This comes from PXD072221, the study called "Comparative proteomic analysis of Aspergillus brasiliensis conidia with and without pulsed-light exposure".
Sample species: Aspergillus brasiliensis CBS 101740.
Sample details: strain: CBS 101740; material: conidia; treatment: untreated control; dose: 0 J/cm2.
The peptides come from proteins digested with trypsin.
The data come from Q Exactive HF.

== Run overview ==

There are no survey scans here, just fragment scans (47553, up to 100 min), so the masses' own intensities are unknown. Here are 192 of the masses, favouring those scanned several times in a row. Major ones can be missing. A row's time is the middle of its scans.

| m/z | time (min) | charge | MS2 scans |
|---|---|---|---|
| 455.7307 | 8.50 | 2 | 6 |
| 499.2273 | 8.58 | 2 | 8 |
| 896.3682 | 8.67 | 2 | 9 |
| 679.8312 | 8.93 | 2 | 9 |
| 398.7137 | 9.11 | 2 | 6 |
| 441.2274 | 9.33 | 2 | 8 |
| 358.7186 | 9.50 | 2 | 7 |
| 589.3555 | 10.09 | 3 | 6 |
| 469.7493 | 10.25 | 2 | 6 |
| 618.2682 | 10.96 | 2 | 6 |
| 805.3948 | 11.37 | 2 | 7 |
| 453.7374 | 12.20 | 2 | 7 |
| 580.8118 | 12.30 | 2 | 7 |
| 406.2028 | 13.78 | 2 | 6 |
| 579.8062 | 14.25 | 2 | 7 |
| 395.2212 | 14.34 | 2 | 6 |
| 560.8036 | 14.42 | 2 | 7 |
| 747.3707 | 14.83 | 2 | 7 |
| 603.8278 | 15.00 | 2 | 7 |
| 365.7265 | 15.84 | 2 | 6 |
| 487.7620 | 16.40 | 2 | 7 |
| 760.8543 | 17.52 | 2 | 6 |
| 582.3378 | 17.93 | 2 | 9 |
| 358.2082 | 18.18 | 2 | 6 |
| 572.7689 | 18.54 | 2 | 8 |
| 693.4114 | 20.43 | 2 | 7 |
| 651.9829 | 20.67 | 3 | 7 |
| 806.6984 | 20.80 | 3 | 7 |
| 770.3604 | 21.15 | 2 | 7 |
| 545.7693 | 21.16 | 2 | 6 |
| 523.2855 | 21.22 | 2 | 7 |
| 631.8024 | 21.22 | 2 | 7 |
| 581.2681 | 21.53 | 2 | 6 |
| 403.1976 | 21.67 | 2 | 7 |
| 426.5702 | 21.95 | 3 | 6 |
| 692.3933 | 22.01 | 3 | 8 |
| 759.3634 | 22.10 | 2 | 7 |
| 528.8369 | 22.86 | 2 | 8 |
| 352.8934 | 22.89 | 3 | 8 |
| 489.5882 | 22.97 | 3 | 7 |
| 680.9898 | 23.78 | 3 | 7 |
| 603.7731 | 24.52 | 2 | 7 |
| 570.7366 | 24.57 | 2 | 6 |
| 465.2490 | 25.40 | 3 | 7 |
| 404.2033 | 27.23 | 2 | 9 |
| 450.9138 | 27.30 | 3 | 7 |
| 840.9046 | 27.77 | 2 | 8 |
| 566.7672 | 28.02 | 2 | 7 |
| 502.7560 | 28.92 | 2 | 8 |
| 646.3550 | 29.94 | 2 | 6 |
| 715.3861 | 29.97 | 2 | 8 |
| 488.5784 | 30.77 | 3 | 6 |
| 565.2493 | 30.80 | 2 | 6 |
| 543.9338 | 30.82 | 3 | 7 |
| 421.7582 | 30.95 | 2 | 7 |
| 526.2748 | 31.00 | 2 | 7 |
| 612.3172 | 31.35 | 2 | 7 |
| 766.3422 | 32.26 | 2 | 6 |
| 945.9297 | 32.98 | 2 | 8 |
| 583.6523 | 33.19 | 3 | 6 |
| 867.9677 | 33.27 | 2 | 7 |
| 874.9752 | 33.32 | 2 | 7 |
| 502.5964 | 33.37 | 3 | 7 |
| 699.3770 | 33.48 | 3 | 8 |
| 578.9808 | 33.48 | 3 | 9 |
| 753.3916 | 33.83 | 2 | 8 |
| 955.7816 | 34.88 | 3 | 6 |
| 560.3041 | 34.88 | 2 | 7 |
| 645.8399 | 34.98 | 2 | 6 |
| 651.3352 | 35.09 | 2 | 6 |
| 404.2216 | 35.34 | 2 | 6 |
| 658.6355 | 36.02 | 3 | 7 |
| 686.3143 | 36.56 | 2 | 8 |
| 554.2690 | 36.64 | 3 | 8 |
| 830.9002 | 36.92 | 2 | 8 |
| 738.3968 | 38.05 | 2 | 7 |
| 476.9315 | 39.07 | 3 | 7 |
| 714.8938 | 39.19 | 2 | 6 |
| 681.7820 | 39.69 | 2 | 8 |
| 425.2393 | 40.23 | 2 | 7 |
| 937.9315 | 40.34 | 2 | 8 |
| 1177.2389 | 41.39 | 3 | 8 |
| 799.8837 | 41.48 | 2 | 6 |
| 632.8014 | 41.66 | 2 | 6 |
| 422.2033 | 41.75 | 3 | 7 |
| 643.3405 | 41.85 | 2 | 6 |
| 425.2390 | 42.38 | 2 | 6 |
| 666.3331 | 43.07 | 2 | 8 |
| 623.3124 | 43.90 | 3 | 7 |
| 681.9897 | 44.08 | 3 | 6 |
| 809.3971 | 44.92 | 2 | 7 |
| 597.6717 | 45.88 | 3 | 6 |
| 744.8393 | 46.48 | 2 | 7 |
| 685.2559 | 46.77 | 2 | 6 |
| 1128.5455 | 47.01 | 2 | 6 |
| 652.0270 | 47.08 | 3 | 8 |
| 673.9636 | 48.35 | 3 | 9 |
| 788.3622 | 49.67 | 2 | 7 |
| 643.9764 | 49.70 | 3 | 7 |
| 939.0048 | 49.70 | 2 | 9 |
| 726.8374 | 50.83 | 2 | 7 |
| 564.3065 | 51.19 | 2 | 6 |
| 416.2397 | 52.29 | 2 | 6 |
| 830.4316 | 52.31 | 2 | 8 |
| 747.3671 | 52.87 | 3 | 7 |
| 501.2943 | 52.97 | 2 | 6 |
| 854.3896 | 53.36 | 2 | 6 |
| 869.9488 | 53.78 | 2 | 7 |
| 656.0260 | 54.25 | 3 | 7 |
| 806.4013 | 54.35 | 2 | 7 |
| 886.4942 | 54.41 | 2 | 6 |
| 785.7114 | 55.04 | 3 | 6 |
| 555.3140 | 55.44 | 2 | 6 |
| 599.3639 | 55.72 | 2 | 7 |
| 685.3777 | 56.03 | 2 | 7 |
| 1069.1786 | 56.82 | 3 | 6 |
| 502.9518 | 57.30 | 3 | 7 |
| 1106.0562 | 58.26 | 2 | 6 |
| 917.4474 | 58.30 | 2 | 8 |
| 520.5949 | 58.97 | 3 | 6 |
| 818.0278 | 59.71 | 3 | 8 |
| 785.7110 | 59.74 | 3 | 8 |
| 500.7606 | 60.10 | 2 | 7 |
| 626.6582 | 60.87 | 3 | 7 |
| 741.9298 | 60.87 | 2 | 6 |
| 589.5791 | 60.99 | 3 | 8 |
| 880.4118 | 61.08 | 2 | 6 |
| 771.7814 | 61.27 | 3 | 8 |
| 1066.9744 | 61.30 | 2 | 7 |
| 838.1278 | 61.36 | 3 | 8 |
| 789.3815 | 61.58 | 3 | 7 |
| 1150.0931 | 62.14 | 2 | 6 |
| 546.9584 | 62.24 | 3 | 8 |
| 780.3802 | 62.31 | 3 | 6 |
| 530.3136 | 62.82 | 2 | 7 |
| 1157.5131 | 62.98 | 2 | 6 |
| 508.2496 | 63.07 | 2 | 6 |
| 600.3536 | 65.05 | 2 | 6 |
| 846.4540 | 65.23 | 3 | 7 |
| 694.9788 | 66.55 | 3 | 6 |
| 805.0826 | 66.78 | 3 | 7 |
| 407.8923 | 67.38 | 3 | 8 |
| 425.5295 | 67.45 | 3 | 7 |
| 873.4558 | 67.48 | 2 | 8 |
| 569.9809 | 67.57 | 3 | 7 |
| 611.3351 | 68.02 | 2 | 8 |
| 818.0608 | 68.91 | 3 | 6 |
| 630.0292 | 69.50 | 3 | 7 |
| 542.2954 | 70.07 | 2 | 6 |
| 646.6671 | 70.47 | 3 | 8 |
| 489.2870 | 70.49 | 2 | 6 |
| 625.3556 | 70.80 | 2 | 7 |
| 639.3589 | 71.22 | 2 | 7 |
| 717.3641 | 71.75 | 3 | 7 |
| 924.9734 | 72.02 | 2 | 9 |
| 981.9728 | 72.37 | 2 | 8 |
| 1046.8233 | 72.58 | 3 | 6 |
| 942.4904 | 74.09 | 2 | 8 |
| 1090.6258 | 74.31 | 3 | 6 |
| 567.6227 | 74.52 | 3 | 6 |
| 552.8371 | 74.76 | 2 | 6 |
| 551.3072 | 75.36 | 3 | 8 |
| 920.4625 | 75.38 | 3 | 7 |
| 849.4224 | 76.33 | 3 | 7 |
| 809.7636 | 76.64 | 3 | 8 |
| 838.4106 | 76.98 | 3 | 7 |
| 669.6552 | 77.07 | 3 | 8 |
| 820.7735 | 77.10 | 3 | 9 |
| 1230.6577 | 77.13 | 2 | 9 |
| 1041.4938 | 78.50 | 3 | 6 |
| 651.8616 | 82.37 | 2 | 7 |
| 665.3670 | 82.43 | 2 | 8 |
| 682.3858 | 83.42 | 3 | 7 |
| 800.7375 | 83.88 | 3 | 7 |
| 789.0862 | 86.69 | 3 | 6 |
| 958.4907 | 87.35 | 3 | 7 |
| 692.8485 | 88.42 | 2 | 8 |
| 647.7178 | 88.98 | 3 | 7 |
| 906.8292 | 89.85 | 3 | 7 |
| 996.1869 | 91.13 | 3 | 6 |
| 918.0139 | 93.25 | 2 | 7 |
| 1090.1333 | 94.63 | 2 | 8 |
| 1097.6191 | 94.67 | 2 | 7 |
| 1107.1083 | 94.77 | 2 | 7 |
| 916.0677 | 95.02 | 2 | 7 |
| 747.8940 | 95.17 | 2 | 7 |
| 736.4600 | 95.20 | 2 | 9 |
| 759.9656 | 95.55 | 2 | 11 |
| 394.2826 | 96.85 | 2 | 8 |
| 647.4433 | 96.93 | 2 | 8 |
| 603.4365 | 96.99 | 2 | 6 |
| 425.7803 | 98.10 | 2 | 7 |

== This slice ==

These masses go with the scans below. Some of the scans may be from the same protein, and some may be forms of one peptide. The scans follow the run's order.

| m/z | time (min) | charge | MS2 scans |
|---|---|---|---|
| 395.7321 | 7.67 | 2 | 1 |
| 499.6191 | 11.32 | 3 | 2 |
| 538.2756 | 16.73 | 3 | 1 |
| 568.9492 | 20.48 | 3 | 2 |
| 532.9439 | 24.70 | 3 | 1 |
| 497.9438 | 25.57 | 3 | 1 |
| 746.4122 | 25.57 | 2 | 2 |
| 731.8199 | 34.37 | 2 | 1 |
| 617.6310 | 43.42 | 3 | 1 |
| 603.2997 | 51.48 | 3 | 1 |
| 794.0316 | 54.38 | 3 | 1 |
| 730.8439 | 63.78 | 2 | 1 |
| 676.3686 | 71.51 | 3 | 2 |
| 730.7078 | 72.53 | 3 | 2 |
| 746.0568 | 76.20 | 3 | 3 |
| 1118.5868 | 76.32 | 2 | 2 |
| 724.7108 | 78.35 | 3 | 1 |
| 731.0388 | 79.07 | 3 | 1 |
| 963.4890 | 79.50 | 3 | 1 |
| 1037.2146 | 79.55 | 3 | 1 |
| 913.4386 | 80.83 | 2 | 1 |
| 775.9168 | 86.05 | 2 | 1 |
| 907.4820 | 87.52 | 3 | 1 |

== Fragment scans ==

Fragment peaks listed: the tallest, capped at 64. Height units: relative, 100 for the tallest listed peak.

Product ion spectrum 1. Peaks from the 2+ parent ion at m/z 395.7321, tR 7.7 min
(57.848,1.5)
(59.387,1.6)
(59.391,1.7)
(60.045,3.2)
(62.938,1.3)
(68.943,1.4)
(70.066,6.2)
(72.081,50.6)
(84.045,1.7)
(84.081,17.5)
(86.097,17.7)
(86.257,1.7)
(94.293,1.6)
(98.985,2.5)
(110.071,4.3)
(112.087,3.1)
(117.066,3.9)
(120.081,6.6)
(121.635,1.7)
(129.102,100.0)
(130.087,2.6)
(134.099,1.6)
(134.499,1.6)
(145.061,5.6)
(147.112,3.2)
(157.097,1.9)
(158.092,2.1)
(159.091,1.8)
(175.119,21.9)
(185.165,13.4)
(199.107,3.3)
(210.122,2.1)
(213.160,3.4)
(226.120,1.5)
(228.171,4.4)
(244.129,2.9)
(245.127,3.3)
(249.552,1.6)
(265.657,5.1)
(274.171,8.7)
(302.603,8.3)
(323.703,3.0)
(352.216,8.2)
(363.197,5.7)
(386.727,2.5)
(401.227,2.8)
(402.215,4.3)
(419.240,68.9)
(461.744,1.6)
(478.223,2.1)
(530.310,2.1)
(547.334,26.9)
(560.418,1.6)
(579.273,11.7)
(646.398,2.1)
Peptide call: SGVKPFR
Match confidence: 98%
Protein: Fatty acid synthase subunit beta (ASPBRDRAFT_194025, A0A1L9UV02)
Peak labels: a1 (60.045), Imm-P (70.066), Imm-V (72.081), Imm-K-NH3 (84.081), Imm-R-NH3 (112.087), a2 (117.066), Imm-F (120.081), int(GV-CO) (129.102), b2 (145.061), int(GV) (157.097), y1-NH3 (158.092), y1 (175.119), b3-H2O (226.120), int(VK) (228.171), b3 (244.129), int(PF) (245.127), y4-NH3²⁺ (265.657), y4²⁺ (274.171), y5²⁺ (323.703), y6²⁺ (352.216), p-H2O²⁺ (386.727), y3-H2O (401.227), y3-NH3 (402.215), y3 (419.240), y4-NH3 (530.310), y4 (547.334), y5 (646.398)

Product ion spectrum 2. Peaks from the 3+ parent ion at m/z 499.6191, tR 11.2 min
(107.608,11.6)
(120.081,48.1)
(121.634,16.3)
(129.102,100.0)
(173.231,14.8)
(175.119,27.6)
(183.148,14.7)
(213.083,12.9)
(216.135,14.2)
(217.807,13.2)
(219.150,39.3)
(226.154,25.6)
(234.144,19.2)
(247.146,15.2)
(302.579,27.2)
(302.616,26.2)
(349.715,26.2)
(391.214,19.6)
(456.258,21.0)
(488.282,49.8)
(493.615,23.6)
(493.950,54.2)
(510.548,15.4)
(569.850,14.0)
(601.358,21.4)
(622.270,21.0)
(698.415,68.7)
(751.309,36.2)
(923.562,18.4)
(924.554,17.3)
Peptide call: QTESKPKPIALER
Match confidence: 99%
Protein: Fatty acid synthase subunit beta (ASPBRDRAFT_194025, A0A1L9UV02)
Peak labels: y1 (175.119), b2-NH3 (213.083), int(SK) (216.135), int(KP) (226.154), y6²⁺ (349.715), b7-H2O²⁺ (391.214), y4 (488.282), p-H2O³⁺ (493.615), p-NH3³⁺ (493.950), y10²⁺ (569.850), y5 (601.358), y6 (698.415), y8 (923.562)

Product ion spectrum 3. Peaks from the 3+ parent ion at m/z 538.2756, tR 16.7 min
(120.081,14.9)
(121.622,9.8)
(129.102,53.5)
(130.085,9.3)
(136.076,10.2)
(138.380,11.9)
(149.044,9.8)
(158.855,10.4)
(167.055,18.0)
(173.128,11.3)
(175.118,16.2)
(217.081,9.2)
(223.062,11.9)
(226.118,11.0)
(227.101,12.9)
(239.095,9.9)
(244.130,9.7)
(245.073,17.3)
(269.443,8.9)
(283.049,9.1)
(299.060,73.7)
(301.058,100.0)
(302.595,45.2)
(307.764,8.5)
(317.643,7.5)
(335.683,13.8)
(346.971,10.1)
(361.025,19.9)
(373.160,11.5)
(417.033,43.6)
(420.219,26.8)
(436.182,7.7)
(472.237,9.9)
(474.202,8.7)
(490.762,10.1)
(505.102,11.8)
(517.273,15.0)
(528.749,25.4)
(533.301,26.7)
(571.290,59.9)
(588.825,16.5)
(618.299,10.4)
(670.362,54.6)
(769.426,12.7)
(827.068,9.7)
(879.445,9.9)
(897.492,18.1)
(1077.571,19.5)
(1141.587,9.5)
Peptide call: KDEVPM(ox)QVHLASSR
Match confidence: 99%
Protein: Fatty acid synthase subunit beta (ASPBRDRAFT_194025, A0A1L9UV02)
Peak labels: y1 (175.118), b2-H2O (226.118), b2-NH3 (227.101), b2 (244.130), y6²⁺ (335.683), y4 (420.219), b4 (472.237), y5 (533.301), y10²⁺ (571.290), y6 (670.362), y7 (769.426), y8 (897.492), y10-CH4SO (1077.571)

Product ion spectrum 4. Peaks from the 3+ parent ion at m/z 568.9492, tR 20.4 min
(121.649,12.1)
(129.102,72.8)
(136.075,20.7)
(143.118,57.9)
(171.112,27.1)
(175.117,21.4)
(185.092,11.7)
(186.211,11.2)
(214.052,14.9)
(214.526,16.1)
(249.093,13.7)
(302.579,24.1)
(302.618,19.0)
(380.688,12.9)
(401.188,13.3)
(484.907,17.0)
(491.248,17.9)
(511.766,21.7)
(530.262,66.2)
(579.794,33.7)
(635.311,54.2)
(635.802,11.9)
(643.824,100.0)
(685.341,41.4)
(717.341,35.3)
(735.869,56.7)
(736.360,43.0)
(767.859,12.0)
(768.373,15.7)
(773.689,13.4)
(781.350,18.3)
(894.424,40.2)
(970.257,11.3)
Peptide call: GLTM(ox)QVAVERDEQGR
Match confidence: 99%
Protein: Fatty acid synthase subunit beta (ASPBRDRAFT_194025, A0A1L9UV02)
Peak labels: a2 (143.118), b2 (171.112), y1 (175.117), y6²⁺ (380.688), b4-H2O (401.188), y9²⁺ (530.262), y10²⁺ (579.794), y11-NH3²⁺ (635.311), y11²⁺ (643.824), y12-CH4SO²⁺ (685.341), y12²⁺ (717.341), y13-CH4SO²⁺ (735.869), y13²⁺ (767.859)

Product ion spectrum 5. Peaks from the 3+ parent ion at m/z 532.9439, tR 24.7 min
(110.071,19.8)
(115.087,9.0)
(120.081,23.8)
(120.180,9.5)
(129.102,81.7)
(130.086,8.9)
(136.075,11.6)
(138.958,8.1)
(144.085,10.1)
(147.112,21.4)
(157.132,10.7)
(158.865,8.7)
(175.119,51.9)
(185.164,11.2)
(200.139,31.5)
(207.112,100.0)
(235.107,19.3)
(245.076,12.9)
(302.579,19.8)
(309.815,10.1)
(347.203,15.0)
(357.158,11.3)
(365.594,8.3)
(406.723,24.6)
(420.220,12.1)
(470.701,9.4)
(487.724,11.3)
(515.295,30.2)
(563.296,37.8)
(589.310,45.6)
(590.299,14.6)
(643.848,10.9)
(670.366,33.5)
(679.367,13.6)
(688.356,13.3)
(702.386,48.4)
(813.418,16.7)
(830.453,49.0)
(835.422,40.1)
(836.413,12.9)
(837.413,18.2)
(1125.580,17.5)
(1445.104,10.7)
Relative to scan 3, the neutral mass is about 16.00 Da lighter. Shared peaks include scan 3's y1, y4 and y6. Moved by the same mass, divided by the ion's charge: that scan's y10²⁺ to 563.296.
Peptide call: KDEVPMQVHLASSR
Match confidence: 90%
Protein: Fatty acid synthase subunit beta (ASPBRDRAFT_194025, A0A1L9UV02)
Peak labels: Imm-H (110.071), y1 (175.119), int(PMQ) (357.158), y4 (420.220), y5-H2O (515.295), y10²⁺ (563.296), b10²⁺ (589.310), y6 (670.366), y10 (1125.580)

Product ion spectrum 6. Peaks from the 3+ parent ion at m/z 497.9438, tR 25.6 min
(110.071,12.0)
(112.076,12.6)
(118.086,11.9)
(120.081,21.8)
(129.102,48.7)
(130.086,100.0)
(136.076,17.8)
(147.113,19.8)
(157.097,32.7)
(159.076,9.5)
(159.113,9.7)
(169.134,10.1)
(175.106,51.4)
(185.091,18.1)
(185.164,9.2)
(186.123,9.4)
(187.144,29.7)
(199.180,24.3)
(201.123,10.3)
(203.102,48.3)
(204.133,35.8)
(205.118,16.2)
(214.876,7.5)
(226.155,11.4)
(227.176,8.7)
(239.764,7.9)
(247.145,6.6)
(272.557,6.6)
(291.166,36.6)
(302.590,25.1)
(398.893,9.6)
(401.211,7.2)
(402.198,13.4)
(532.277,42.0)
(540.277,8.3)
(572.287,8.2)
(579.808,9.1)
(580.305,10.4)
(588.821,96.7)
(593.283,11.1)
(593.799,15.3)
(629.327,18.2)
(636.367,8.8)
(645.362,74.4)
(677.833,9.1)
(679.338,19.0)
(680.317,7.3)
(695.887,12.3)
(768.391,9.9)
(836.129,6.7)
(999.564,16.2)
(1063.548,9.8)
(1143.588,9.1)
Peptide call: TTIIVREPYQSGK
Match confidence: 99%
Protein: Fatty acid synthase subunit beta (ASPBRDRAFT_194025, A0A1L9UV02)
Peak labels: y1-H2O (129.102), y1-NH3 (130.086), Imm-Y (136.076), y1 (147.113), a2 (175.106), b2-H2O (185.091), y2-H2O (186.123), int(II-CO) (199.180), b2 (203.102), y2 (204.133), int(II) (227.176), y3 (291.166), y4-H2O (401.211), y4-NH3 (402.198), y9²⁺ (532.277), y10-NH3²⁺ (580.305), y10²⁺ (588.821), y11²⁺ (645.362), y6 (679.338), y12²⁺ (695.887), y9 (1063.548)

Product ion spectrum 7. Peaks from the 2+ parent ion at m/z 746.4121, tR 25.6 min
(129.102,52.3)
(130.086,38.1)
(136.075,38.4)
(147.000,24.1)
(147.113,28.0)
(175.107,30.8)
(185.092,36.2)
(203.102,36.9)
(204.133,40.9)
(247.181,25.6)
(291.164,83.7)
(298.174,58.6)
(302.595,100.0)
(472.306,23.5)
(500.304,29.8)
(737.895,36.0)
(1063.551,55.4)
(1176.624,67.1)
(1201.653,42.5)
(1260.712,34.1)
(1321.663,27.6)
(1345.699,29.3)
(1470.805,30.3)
Same neutral mass as scan 6, in a different charge state and at about the same time. The peaks in common include that scan's b2, y1, y2, y3 and y9.
Peptide call: TTIIVREPYQSGK
Match confidence: 99%
Protein: Fatty acid synthase subunit beta (ASPBRDRAFT_194025, A0A1L9UV02)
Peak labels: y1-H2O (129.102), y1-NH3 (130.086), Imm-Y (136.075), y1 (147.113), a2 (175.107), b2-H2O (185.092), b2 (203.102), y2 (204.133), y3 (291.164), b3-H2O (298.174), p-NH3²⁺ (737.895), y9 (1063.551), y10 (1176.624), b10 (1201.653), b12 (1345.699)

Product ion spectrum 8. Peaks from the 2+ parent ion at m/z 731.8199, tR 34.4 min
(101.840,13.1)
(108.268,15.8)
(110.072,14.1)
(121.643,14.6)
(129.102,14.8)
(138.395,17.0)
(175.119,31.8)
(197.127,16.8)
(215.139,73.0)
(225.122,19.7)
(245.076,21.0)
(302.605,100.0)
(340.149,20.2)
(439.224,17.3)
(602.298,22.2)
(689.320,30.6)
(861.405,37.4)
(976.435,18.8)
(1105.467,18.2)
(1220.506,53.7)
Peptide call: EIDEDTASYTYR
Match confidence: 99%
Protein: Fatty acid synthase subunit beta (ASPBRDRAFT_194025, A0A1L9UV02)
Peak labels: y1 (175.119), a2 (215.139), b2-H2O (225.122), int(DE) (245.076), b3-H2O (340.149), y3 (439.224), y4 (602.298), y5 (689.320), y7 (861.405), y8 (976.435), y9 (1105.467), y10 (1220.506)

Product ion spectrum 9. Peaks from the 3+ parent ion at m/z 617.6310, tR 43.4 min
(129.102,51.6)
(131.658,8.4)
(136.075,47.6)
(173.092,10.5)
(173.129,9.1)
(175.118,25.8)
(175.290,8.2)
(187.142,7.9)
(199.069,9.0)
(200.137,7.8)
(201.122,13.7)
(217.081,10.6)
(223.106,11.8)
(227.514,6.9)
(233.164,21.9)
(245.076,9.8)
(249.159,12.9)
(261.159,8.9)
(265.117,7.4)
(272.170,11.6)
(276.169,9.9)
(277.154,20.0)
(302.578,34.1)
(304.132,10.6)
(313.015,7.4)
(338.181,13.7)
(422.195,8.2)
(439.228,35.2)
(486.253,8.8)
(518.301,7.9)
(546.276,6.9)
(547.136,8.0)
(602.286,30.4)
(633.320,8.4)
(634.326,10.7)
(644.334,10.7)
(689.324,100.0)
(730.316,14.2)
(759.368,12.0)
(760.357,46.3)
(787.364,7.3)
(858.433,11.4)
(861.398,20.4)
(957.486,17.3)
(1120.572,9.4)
Compared with scan 8, this peptide measures about 388.25 Da heavier. The peaks in common include scan 8's y1, y3, y4, y5 and y7.
Peptide call: IFKEIDEDTASYTYR
Match confidence: 99%
Protein: Fatty acid synthase subunit beta (ASPBRDRAFT_194025, A0A1L9UV02)
Peak labels: Imm-Y (136.075), int(TA) (173.092), y1 (175.118), int(DT-H2O) (199.069), int(DT) (217.081), a2 (233.164), int(DE) (245.076), b2 (261.159), int(YT) (265.117), int(FK) (276.169), y2 (338.181), y3 (439.228), int(KEID) (486.253), b4 (518.301), y4 (602.286), y5 (689.324), y6 (760.357), y13-NH3²⁺ (787.364), b7-NH3 (858.433), y7 (861.398)

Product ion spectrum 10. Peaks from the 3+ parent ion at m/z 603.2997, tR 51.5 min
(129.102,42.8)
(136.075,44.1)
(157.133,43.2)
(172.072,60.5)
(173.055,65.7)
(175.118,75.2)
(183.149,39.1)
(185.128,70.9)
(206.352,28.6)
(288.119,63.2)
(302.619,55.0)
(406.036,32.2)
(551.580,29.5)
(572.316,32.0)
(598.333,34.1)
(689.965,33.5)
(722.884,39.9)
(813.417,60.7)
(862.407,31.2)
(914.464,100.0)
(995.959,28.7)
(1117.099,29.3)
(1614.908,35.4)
Peptide call: DGQPIM(ox)HVTSQFLYR
Match confidence: 90%
Protein: Fatty acid synthase subunit beta (ASPBRDRAFT_194025, A0A1L9UV02)
Peak labels: Imm-Y (136.075), b2 (173.055), y1 (175.118), y4 (598.333), y6 (813.417), y7 (914.464)

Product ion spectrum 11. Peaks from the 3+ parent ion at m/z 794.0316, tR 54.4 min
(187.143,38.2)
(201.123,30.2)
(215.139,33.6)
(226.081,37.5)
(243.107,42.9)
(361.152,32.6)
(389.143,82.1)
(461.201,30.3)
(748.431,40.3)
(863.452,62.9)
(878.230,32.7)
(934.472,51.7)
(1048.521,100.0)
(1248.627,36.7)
Peptide call: QNYMSMTFETVNADGSIKSEK
Match confidence: 90%
Protein: Fatty acid synthase subunit beta (ASPBRDRAFT_194025, A0A1L9UV02)
Peak labels: int(TV) (201.123), b2-NH3 (226.081), b2 (243.107), b3-NH3 (389.143), y7 (748.431), y8 (863.452), y9 (934.472), y10 (1048.521), y12 (1248.627)

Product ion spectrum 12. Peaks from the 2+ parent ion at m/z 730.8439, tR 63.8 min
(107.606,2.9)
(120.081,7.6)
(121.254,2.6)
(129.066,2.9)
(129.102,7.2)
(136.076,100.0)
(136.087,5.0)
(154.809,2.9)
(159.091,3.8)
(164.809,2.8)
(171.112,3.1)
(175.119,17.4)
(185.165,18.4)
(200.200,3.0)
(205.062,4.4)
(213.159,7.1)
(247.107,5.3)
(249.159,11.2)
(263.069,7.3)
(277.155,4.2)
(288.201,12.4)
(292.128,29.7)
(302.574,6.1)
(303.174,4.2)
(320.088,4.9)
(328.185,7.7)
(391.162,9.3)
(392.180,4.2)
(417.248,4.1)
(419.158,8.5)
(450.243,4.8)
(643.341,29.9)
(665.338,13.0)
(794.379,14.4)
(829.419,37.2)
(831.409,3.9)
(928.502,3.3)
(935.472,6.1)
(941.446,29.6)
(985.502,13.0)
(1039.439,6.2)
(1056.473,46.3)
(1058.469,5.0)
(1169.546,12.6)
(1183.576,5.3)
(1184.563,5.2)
Peptide call: GAYLDFENTFQR
Match confidence: 99%
Protein: Fatty acid synthase subunit beta (ASPBRDRAFT_194025, A0A1L9UV02)
Peak labels: Imm-F (120.081), b2 (129.066), Imm-Y (136.076), y1 (175.119), int(YL-CO) (249.159), int(YL) (277.155), b3 (292.128), y2 (303.174), int(FEN) (391.162), int(YLD) (392.180), y3 (450.243), y5 (665.338), y6 (794.379), y7 (941.446), y8-NH3 (1039.439), y8 (1056.473), y9 (1169.546)

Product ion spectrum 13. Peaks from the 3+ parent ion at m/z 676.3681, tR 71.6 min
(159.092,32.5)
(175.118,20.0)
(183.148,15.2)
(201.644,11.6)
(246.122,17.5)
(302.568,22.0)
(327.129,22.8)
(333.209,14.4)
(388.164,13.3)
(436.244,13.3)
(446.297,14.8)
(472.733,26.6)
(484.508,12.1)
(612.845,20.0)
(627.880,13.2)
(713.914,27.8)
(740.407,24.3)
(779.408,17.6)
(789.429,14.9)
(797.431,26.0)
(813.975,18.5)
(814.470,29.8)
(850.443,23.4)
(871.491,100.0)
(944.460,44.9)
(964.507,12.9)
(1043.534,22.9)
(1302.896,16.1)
Peptide call: GFHVSLVGM(ox)VLPNDVISVK
Match confidence: 90%
Protein: Fatty acid synthase subunit beta (ASPBRDRAFT_194025, A0A1L9UV02)
Peak labels: int(PND) (327.129), y3 (333.209), y8²⁺ (436.244), y4 (446.297), b9²⁺ (472.733), b7 (740.407), b8-H2O (779.408), b8 (797.431), y8 (871.491), b9 (944.460), b10 (1043.534)

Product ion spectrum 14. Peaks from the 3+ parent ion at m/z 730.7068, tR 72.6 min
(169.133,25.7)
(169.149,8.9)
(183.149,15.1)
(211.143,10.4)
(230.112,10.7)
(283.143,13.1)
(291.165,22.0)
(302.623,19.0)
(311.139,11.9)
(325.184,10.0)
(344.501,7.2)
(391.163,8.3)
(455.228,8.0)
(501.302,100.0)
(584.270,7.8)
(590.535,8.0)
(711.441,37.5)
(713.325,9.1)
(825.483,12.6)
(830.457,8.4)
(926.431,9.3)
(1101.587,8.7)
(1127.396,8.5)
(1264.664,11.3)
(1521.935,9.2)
Peptide call: NGTSIEQPVYFENPIPLSGK
Match confidence: 90%
Protein: Fatty acid synthase subunit beta (ASPBRDRAFT_194025, A0A1L9UV02)
Peak labels: int(PI-CO) (183.149), int(PI) (211.143), int(YF-CO) (283.143), y3 (291.165), int(YF) (311.139), int(QPV) (325.184), int(FEN) (391.163), b5-H2O (455.228), y5 (501.302), b6-H2O (584.270), y7 (711.441), y8 (825.483), y10 (1101.587), y11 (1264.664)

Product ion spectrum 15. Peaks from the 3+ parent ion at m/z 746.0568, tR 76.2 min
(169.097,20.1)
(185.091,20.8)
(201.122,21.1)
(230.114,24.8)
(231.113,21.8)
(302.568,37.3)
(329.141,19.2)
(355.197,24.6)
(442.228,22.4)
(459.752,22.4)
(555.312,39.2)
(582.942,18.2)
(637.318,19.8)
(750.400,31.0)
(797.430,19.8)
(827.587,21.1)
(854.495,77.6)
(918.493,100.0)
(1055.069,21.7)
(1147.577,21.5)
Peptide call: SPSGLLSATQFTQPALTLM(ox)EK
Match confidence: 90%
Protein: Fatty acid synthase subunit beta (ASPBRDRAFT_194025, A0A1L9UV02)
Peak labels: int(PA) (169.097), b2 (185.091), int(LS) (201.122), int(TQ) (230.114), b4 (329.141), int(PSGL) (355.197), b5 (442.228), y8²⁺ (459.752), b6 (555.312), y5 (637.318), y6 (750.400), y8-CH4SO (854.495), y8 (918.493)

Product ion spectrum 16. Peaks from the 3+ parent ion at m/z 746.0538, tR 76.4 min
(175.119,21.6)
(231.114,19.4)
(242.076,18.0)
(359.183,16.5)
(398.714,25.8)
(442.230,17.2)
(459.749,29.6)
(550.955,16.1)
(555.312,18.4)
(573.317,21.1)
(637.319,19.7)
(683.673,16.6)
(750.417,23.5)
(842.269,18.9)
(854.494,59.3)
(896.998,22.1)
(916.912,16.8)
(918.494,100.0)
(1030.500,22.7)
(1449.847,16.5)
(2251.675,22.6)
Same precursor as scan 15 and at about the same time. Shared peaks include scan 15's b5, b6, y5, y6, y8 and y8²⁺.
Peptide call: SPSGLLSATQFTQPALTLM(ox)EK
Match confidence: 90%
Protein: Fatty acid synthase subunit beta (ASPBRDRAFT_194025, A0A1L9UV02)
Peak labels: b5 (442.230), y8²⁺ (459.749), b6 (555.312), y5 (637.319), y6 (750.417), y8-CH4SO (854.494), y8 (918.494)

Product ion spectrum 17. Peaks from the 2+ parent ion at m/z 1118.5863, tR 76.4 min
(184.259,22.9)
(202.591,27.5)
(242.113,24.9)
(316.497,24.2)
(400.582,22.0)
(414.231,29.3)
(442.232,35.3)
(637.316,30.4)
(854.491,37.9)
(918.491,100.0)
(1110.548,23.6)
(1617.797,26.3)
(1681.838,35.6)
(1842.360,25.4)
Same neutral mass as scan 15, in a different charge state and at about the same time. Recurring here: scan 15's b5, y5 and y8.
Peptide call: SPSGLLSATQFTQPALTLM(ox)EK
Match confidence: 60%
Protein: Fatty acid synthase subunit beta (ASPBRDRAFT_194025, A0A1L9UV02), if the peptide is right
Peak labels: int(PSG) (242.113), a5 (414.231), b5 (442.232), y5 (637.316), y8 (918.491), y15 (1681.838)

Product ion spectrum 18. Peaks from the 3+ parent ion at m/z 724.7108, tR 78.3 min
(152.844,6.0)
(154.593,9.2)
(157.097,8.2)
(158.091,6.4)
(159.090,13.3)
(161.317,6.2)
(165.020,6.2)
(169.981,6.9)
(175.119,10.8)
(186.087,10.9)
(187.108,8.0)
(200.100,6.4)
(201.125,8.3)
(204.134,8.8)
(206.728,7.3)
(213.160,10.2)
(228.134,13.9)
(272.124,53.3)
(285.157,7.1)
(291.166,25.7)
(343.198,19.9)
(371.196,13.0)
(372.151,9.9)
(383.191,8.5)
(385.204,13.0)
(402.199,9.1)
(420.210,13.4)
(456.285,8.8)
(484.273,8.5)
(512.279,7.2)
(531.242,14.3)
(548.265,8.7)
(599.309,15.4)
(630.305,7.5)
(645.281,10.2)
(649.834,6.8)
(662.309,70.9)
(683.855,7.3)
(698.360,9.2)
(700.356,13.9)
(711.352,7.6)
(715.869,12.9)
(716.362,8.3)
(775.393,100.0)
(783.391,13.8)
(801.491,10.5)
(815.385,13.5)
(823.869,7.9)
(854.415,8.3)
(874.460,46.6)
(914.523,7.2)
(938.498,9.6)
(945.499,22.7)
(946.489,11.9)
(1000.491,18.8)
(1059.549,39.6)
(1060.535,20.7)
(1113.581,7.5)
Peptide call: VGDVLDTTAQINAVINQESGK
Match confidence: 99%
Protein: Fatty acid synthase subunit beta (ASPBRDRAFT_194025, A0A1L9UV02)
Peak labels: b2 (157.097), int(NA-CO) (158.091), int(NA) (186.087), y2-NH3 (187.108), y2 (204.134), int(VL) (213.160), int(IN) (228.134), b3 (272.124), int(NAV) (285.157), y3 (291.166), a4 (343.198), b4 (371.196), int(NQE) (372.151), int(GDVL) (385.204), y4-H2O (402.199), y4 (420.210), b5 (484.273), y5-NH3 (531.242), y5 (548.265), b6 (599.309), y6-NH3 (645.281), y6 (662.309), b7 (700.356), y7 (775.393), b8-H2O (783.391), b9-H2O (854.415), y8 (874.460), y9 (945.499), b10 (1000.491), y10 (1059.549), b11 (1113.581)

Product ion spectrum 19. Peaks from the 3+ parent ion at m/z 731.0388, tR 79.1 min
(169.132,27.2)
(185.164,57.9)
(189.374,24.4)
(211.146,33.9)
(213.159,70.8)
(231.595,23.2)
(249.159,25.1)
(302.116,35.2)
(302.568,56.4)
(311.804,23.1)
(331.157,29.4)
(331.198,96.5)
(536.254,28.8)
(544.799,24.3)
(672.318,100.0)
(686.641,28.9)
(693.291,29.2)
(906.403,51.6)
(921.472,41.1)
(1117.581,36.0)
Peptide call: IVAPIPGM(ox)YVEVSFPEDPSK
Match confidence: 60%
Protein: Fatty acid synthase subunit beta (ASPBRDRAFT_194025, A0A1L9UV02), if the peptide is right
Peak labels: a2 (185.164), int(PI) (211.146), b2 (213.159), int(PGM(ox)) (302.116), y3 (331.198), y6 (672.318), int(PGM(ox)YVE) (693.291), y8 (906.403)

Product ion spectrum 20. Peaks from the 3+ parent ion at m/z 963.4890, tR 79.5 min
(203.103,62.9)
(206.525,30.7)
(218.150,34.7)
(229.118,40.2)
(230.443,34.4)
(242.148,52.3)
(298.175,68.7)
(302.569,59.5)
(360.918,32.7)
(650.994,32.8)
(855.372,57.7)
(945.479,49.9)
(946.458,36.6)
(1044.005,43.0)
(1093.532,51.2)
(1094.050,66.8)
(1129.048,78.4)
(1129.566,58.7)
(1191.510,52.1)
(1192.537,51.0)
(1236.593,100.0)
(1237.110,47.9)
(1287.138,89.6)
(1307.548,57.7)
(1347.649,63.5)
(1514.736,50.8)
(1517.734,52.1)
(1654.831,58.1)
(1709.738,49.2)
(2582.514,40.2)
Peptide call: TTITSQAVADFVHAVGNTGEAFVDRPGK
Match confidence: 90%
Protein: Fatty acid synthase subunit beta (ASPBRDRAFT_194025, A0A1L9UV02)
Peak labels: b2 (203.103), int(AVA) (242.148), b3-H2O (298.175), y20²⁺ (1044.005), y21²⁺ (1093.532), y22²⁺ (1129.048), y24²⁺ (1236.593), y25²⁺ (1287.138), y13 (1347.649), y15 (1517.734), y16 (1654.831)

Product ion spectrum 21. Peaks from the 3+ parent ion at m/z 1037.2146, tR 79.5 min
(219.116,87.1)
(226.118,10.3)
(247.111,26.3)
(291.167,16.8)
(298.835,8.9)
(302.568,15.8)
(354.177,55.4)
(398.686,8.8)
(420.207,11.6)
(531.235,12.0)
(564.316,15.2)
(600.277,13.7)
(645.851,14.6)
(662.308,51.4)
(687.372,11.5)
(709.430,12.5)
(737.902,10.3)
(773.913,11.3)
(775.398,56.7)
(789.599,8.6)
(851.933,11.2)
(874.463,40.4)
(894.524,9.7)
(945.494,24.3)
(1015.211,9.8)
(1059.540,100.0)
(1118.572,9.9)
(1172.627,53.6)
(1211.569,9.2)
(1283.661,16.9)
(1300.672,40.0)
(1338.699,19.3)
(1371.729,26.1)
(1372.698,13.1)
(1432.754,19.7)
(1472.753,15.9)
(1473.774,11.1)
Against scan 18, this peptide measures about 937.51 Da heavier. Recurring here: scan 18's y3, y4, y6, y7, y8, y9 and y10.
Peptide call: M(ox)VPGAQPLKVGDVLDTTAQINAVINQESGK
Match confidence: 90%
Protein: Fatty acid synthase subunit beta (ASPBRDRAFT_194025, A0A1L9UV02)
Peak labels: a2 (219.116), int(QP) (226.118), b2 (247.111), y3 (291.167), int(PGAQ) (354.177), y4 (420.207), y5-NH3 (531.235), int(PGAQPL) (564.316), b6 (600.277), b13-H2O²⁺ (645.851), y6 (662.308), y7 (775.398), y8 (874.463), y9 (945.494), y10 (1059.540), b22²⁺ (1118.572), y11 (1172.627), y12-NH3 (1283.661), y12 (1300.672), y13 (1371.729), y14 (1472.753)

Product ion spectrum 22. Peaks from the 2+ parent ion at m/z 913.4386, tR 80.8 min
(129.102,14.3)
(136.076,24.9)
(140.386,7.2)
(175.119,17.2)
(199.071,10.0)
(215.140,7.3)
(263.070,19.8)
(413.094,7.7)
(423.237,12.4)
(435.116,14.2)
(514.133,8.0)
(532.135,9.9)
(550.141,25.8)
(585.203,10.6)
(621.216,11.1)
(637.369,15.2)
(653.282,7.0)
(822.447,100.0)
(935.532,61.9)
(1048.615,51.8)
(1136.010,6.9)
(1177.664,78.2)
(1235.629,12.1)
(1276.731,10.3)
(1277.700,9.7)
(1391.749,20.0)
Peptide call: M(ox)DGDDVELLGQTLTFR
Match confidence: 99%
Protein: Fatty acid synthase subunit beta (ASPBRDRAFT_194025, A0A1L9UV02)
Peak labels: y1 (175.119), b2-CH4SO (199.071), int(TL) (215.140), b2 (263.070), y3 (423.237), b4 (435.116), b5-H2O (532.135), b5 (550.141), y5 (637.369), y7 (822.447), y8 (935.532), y9 (1048.615), y10 (1177.664), y11 (1276.731), y12 (1391.749)

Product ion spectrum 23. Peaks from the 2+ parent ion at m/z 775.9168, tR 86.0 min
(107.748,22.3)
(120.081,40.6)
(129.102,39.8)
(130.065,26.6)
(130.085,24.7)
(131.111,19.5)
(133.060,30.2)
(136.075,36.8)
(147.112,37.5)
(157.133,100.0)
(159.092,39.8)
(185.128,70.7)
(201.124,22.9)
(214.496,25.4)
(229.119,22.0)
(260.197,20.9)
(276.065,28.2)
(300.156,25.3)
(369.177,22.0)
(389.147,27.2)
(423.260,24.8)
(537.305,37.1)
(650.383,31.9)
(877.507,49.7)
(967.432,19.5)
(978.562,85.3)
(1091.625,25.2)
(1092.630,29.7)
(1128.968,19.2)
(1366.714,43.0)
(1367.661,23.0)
Peptide call: ALDC(cam)LTNLLNYLK
Match confidence: 99%
Protein: Fatty acid synthase subunit beta (ASPBRDRAFT_194025, A0A1L9UV02)
Peak labels: y1-H2O (129.102), y1-NH3 (130.085), Imm-Y (136.075), y1 (147.112), a2 (157.133), b2 (185.128), int(LD-CO) (201.124), int(LD) (229.119), y2 (260.197), int(DC(cam)) (276.065), b3 (300.156), int(LDC(cam)) (389.147), y3 (423.260), y4 (537.305), y5 (650.383), y7 (877.507), y8 (978.562), y9 (1091.625), y9+i (1092.630), y11 (1366.714)

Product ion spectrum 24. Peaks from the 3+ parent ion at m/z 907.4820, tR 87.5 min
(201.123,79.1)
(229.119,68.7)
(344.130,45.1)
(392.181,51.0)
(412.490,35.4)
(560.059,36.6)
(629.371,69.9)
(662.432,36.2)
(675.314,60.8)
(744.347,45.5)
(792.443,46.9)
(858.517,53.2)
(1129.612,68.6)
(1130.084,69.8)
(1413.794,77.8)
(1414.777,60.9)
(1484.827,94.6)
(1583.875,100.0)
Peptide call: EVYAPMDFAIVAGWQAITKPIFPR
Match confidence: 90%
Protein: Fatty acid synthase subunit beta (ASPBRDRAFT_194025, A0A1L9UV02)
Peak labels: a2 (201.123), b2 (229.119), b3 (392.181), y5 (629.371), int(PMDFAI) (675.314), y14²⁺ (792.443), y7 (858.517), y20²⁺ (1129.612), y12 (1413.794), y13 (1484.827), y14 (1583.875)

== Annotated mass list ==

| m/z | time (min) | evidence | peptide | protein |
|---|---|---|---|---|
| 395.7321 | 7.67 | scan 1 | SGVKPFR | Fatty acid synthase subunit beta (A0A1L9UV02) |
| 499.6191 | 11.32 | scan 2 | QTESKPKPIALER | Fatty acid synthase subunit beta (A0A1L9UV02) |
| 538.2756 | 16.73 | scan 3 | KDEVPM(ox)QVHLASSR | Fatty acid synthase subunit beta (A0A1L9UV02) |
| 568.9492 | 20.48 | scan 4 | GLTM(ox)QVAVERDEQGR | Fatty acid synthase subunit beta (A0A1L9UV02) |
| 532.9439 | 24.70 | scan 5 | KDEVPMQVHLASSR | Fatty acid synthase subunit beta (A0A1L9UV02) |
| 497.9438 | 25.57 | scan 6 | TTIIVREPYQSGK | Fatty acid synthase subunit beta (A0A1L9UV02) |
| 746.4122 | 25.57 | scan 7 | TTIIVREPYQSGK | Fatty acid synthase subunit beta (A0A1L9UV02) |
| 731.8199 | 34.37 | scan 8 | EIDEDTASYTYR | Fatty acid synthase subunit beta (A0A1L9UV02) |
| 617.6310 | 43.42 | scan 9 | IFKEIDEDTASYTYR | Fatty acid synthase subunit beta (A0A1L9UV02) |
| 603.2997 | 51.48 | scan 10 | DGQPIM(ox)HVTSQFLYR | Fatty acid synthase subunit beta (A0A1L9UV02) |
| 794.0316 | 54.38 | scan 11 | QNYMSMTFETVNADGSIKSEK | Fatty acid synthase subunit beta (A0A1L9UV02) |
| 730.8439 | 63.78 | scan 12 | GAYLDFENTFQR | Fatty acid synthase subunit beta (A0A1L9UV02) |
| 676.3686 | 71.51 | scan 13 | GFHVSLVGM(ox)VLPNDVISVK | Fatty acid synthase subunit beta (A0A1L9UV02) |
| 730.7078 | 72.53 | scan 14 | NGTSIEQPVYFENPIPLSGK | Fatty acid synthase subunit beta (A0A1L9UV02) |
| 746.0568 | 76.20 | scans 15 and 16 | SPSGLLSATQFTQPALTLM(ox)EK | Fatty acid synthase subunit beta (A0A1L9UV02) |
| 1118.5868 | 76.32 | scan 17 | SPSGLLSATQFTQPALTLM(ox)EK (uncertain) | Fatty acid synthase subunit beta (A0A1L9UV02), if the peptide is right |
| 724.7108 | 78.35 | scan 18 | VGDVLDTTAQINAVINQESGK | Fatty acid synthase subunit beta (A0A1L9UV02) |
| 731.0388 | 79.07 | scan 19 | IVAPIPGM(ox)YVEVSFPEDPSK (uncertain) | Fatty acid synthase subunit beta (A0A1L9UV02), if the peptide is right |
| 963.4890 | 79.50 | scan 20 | TTITSQAVADFVHAVGNTGEAFVDRPGK | Fatty acid synthase subunit beta (A0A1L9UV02) |
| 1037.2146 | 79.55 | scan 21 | M(ox)VPGAQPLKVGDVLDTTAQINAVINQESGK | Fatty acid synthase subunit beta (A0A1L9UV02) |
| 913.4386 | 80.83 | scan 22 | M(ox)DGDDVELLGQTLTFR | Fatty acid synthase subunit beta (A0A1L9UV02) |
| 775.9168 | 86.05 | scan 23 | ALDC(cam)LTNLLNYLK | Fatty acid synthase subunit beta (A0A1L9UV02) |
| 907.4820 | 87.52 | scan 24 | EVYAPMDFAIVAGWQAITKPIFPR | Fatty acid synthase subunit beta (A0A1L9UV02) |

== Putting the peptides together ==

- Scans 1, 2, 3, 4, 5, 6, 7, 8, 9, 10, 11, 12, 13, 14, 15, 16, 18, 20, 21, 22, 23 and 24: 19 peptides of Fatty acid synthase subunit beta (ASPBRDRAFT_194025, A0A1L9UV02). These scans cover residues 1214-1226, 1313-1364, 1382-1411, 1422-1462, 1475-1490, 1546-1565, 1633-1651, 1758-1814, 1863-1877, 1934-1946, 1978-1990 and 2011-2017 of its 2088 residues. Scans 17 and 19 may belong here too.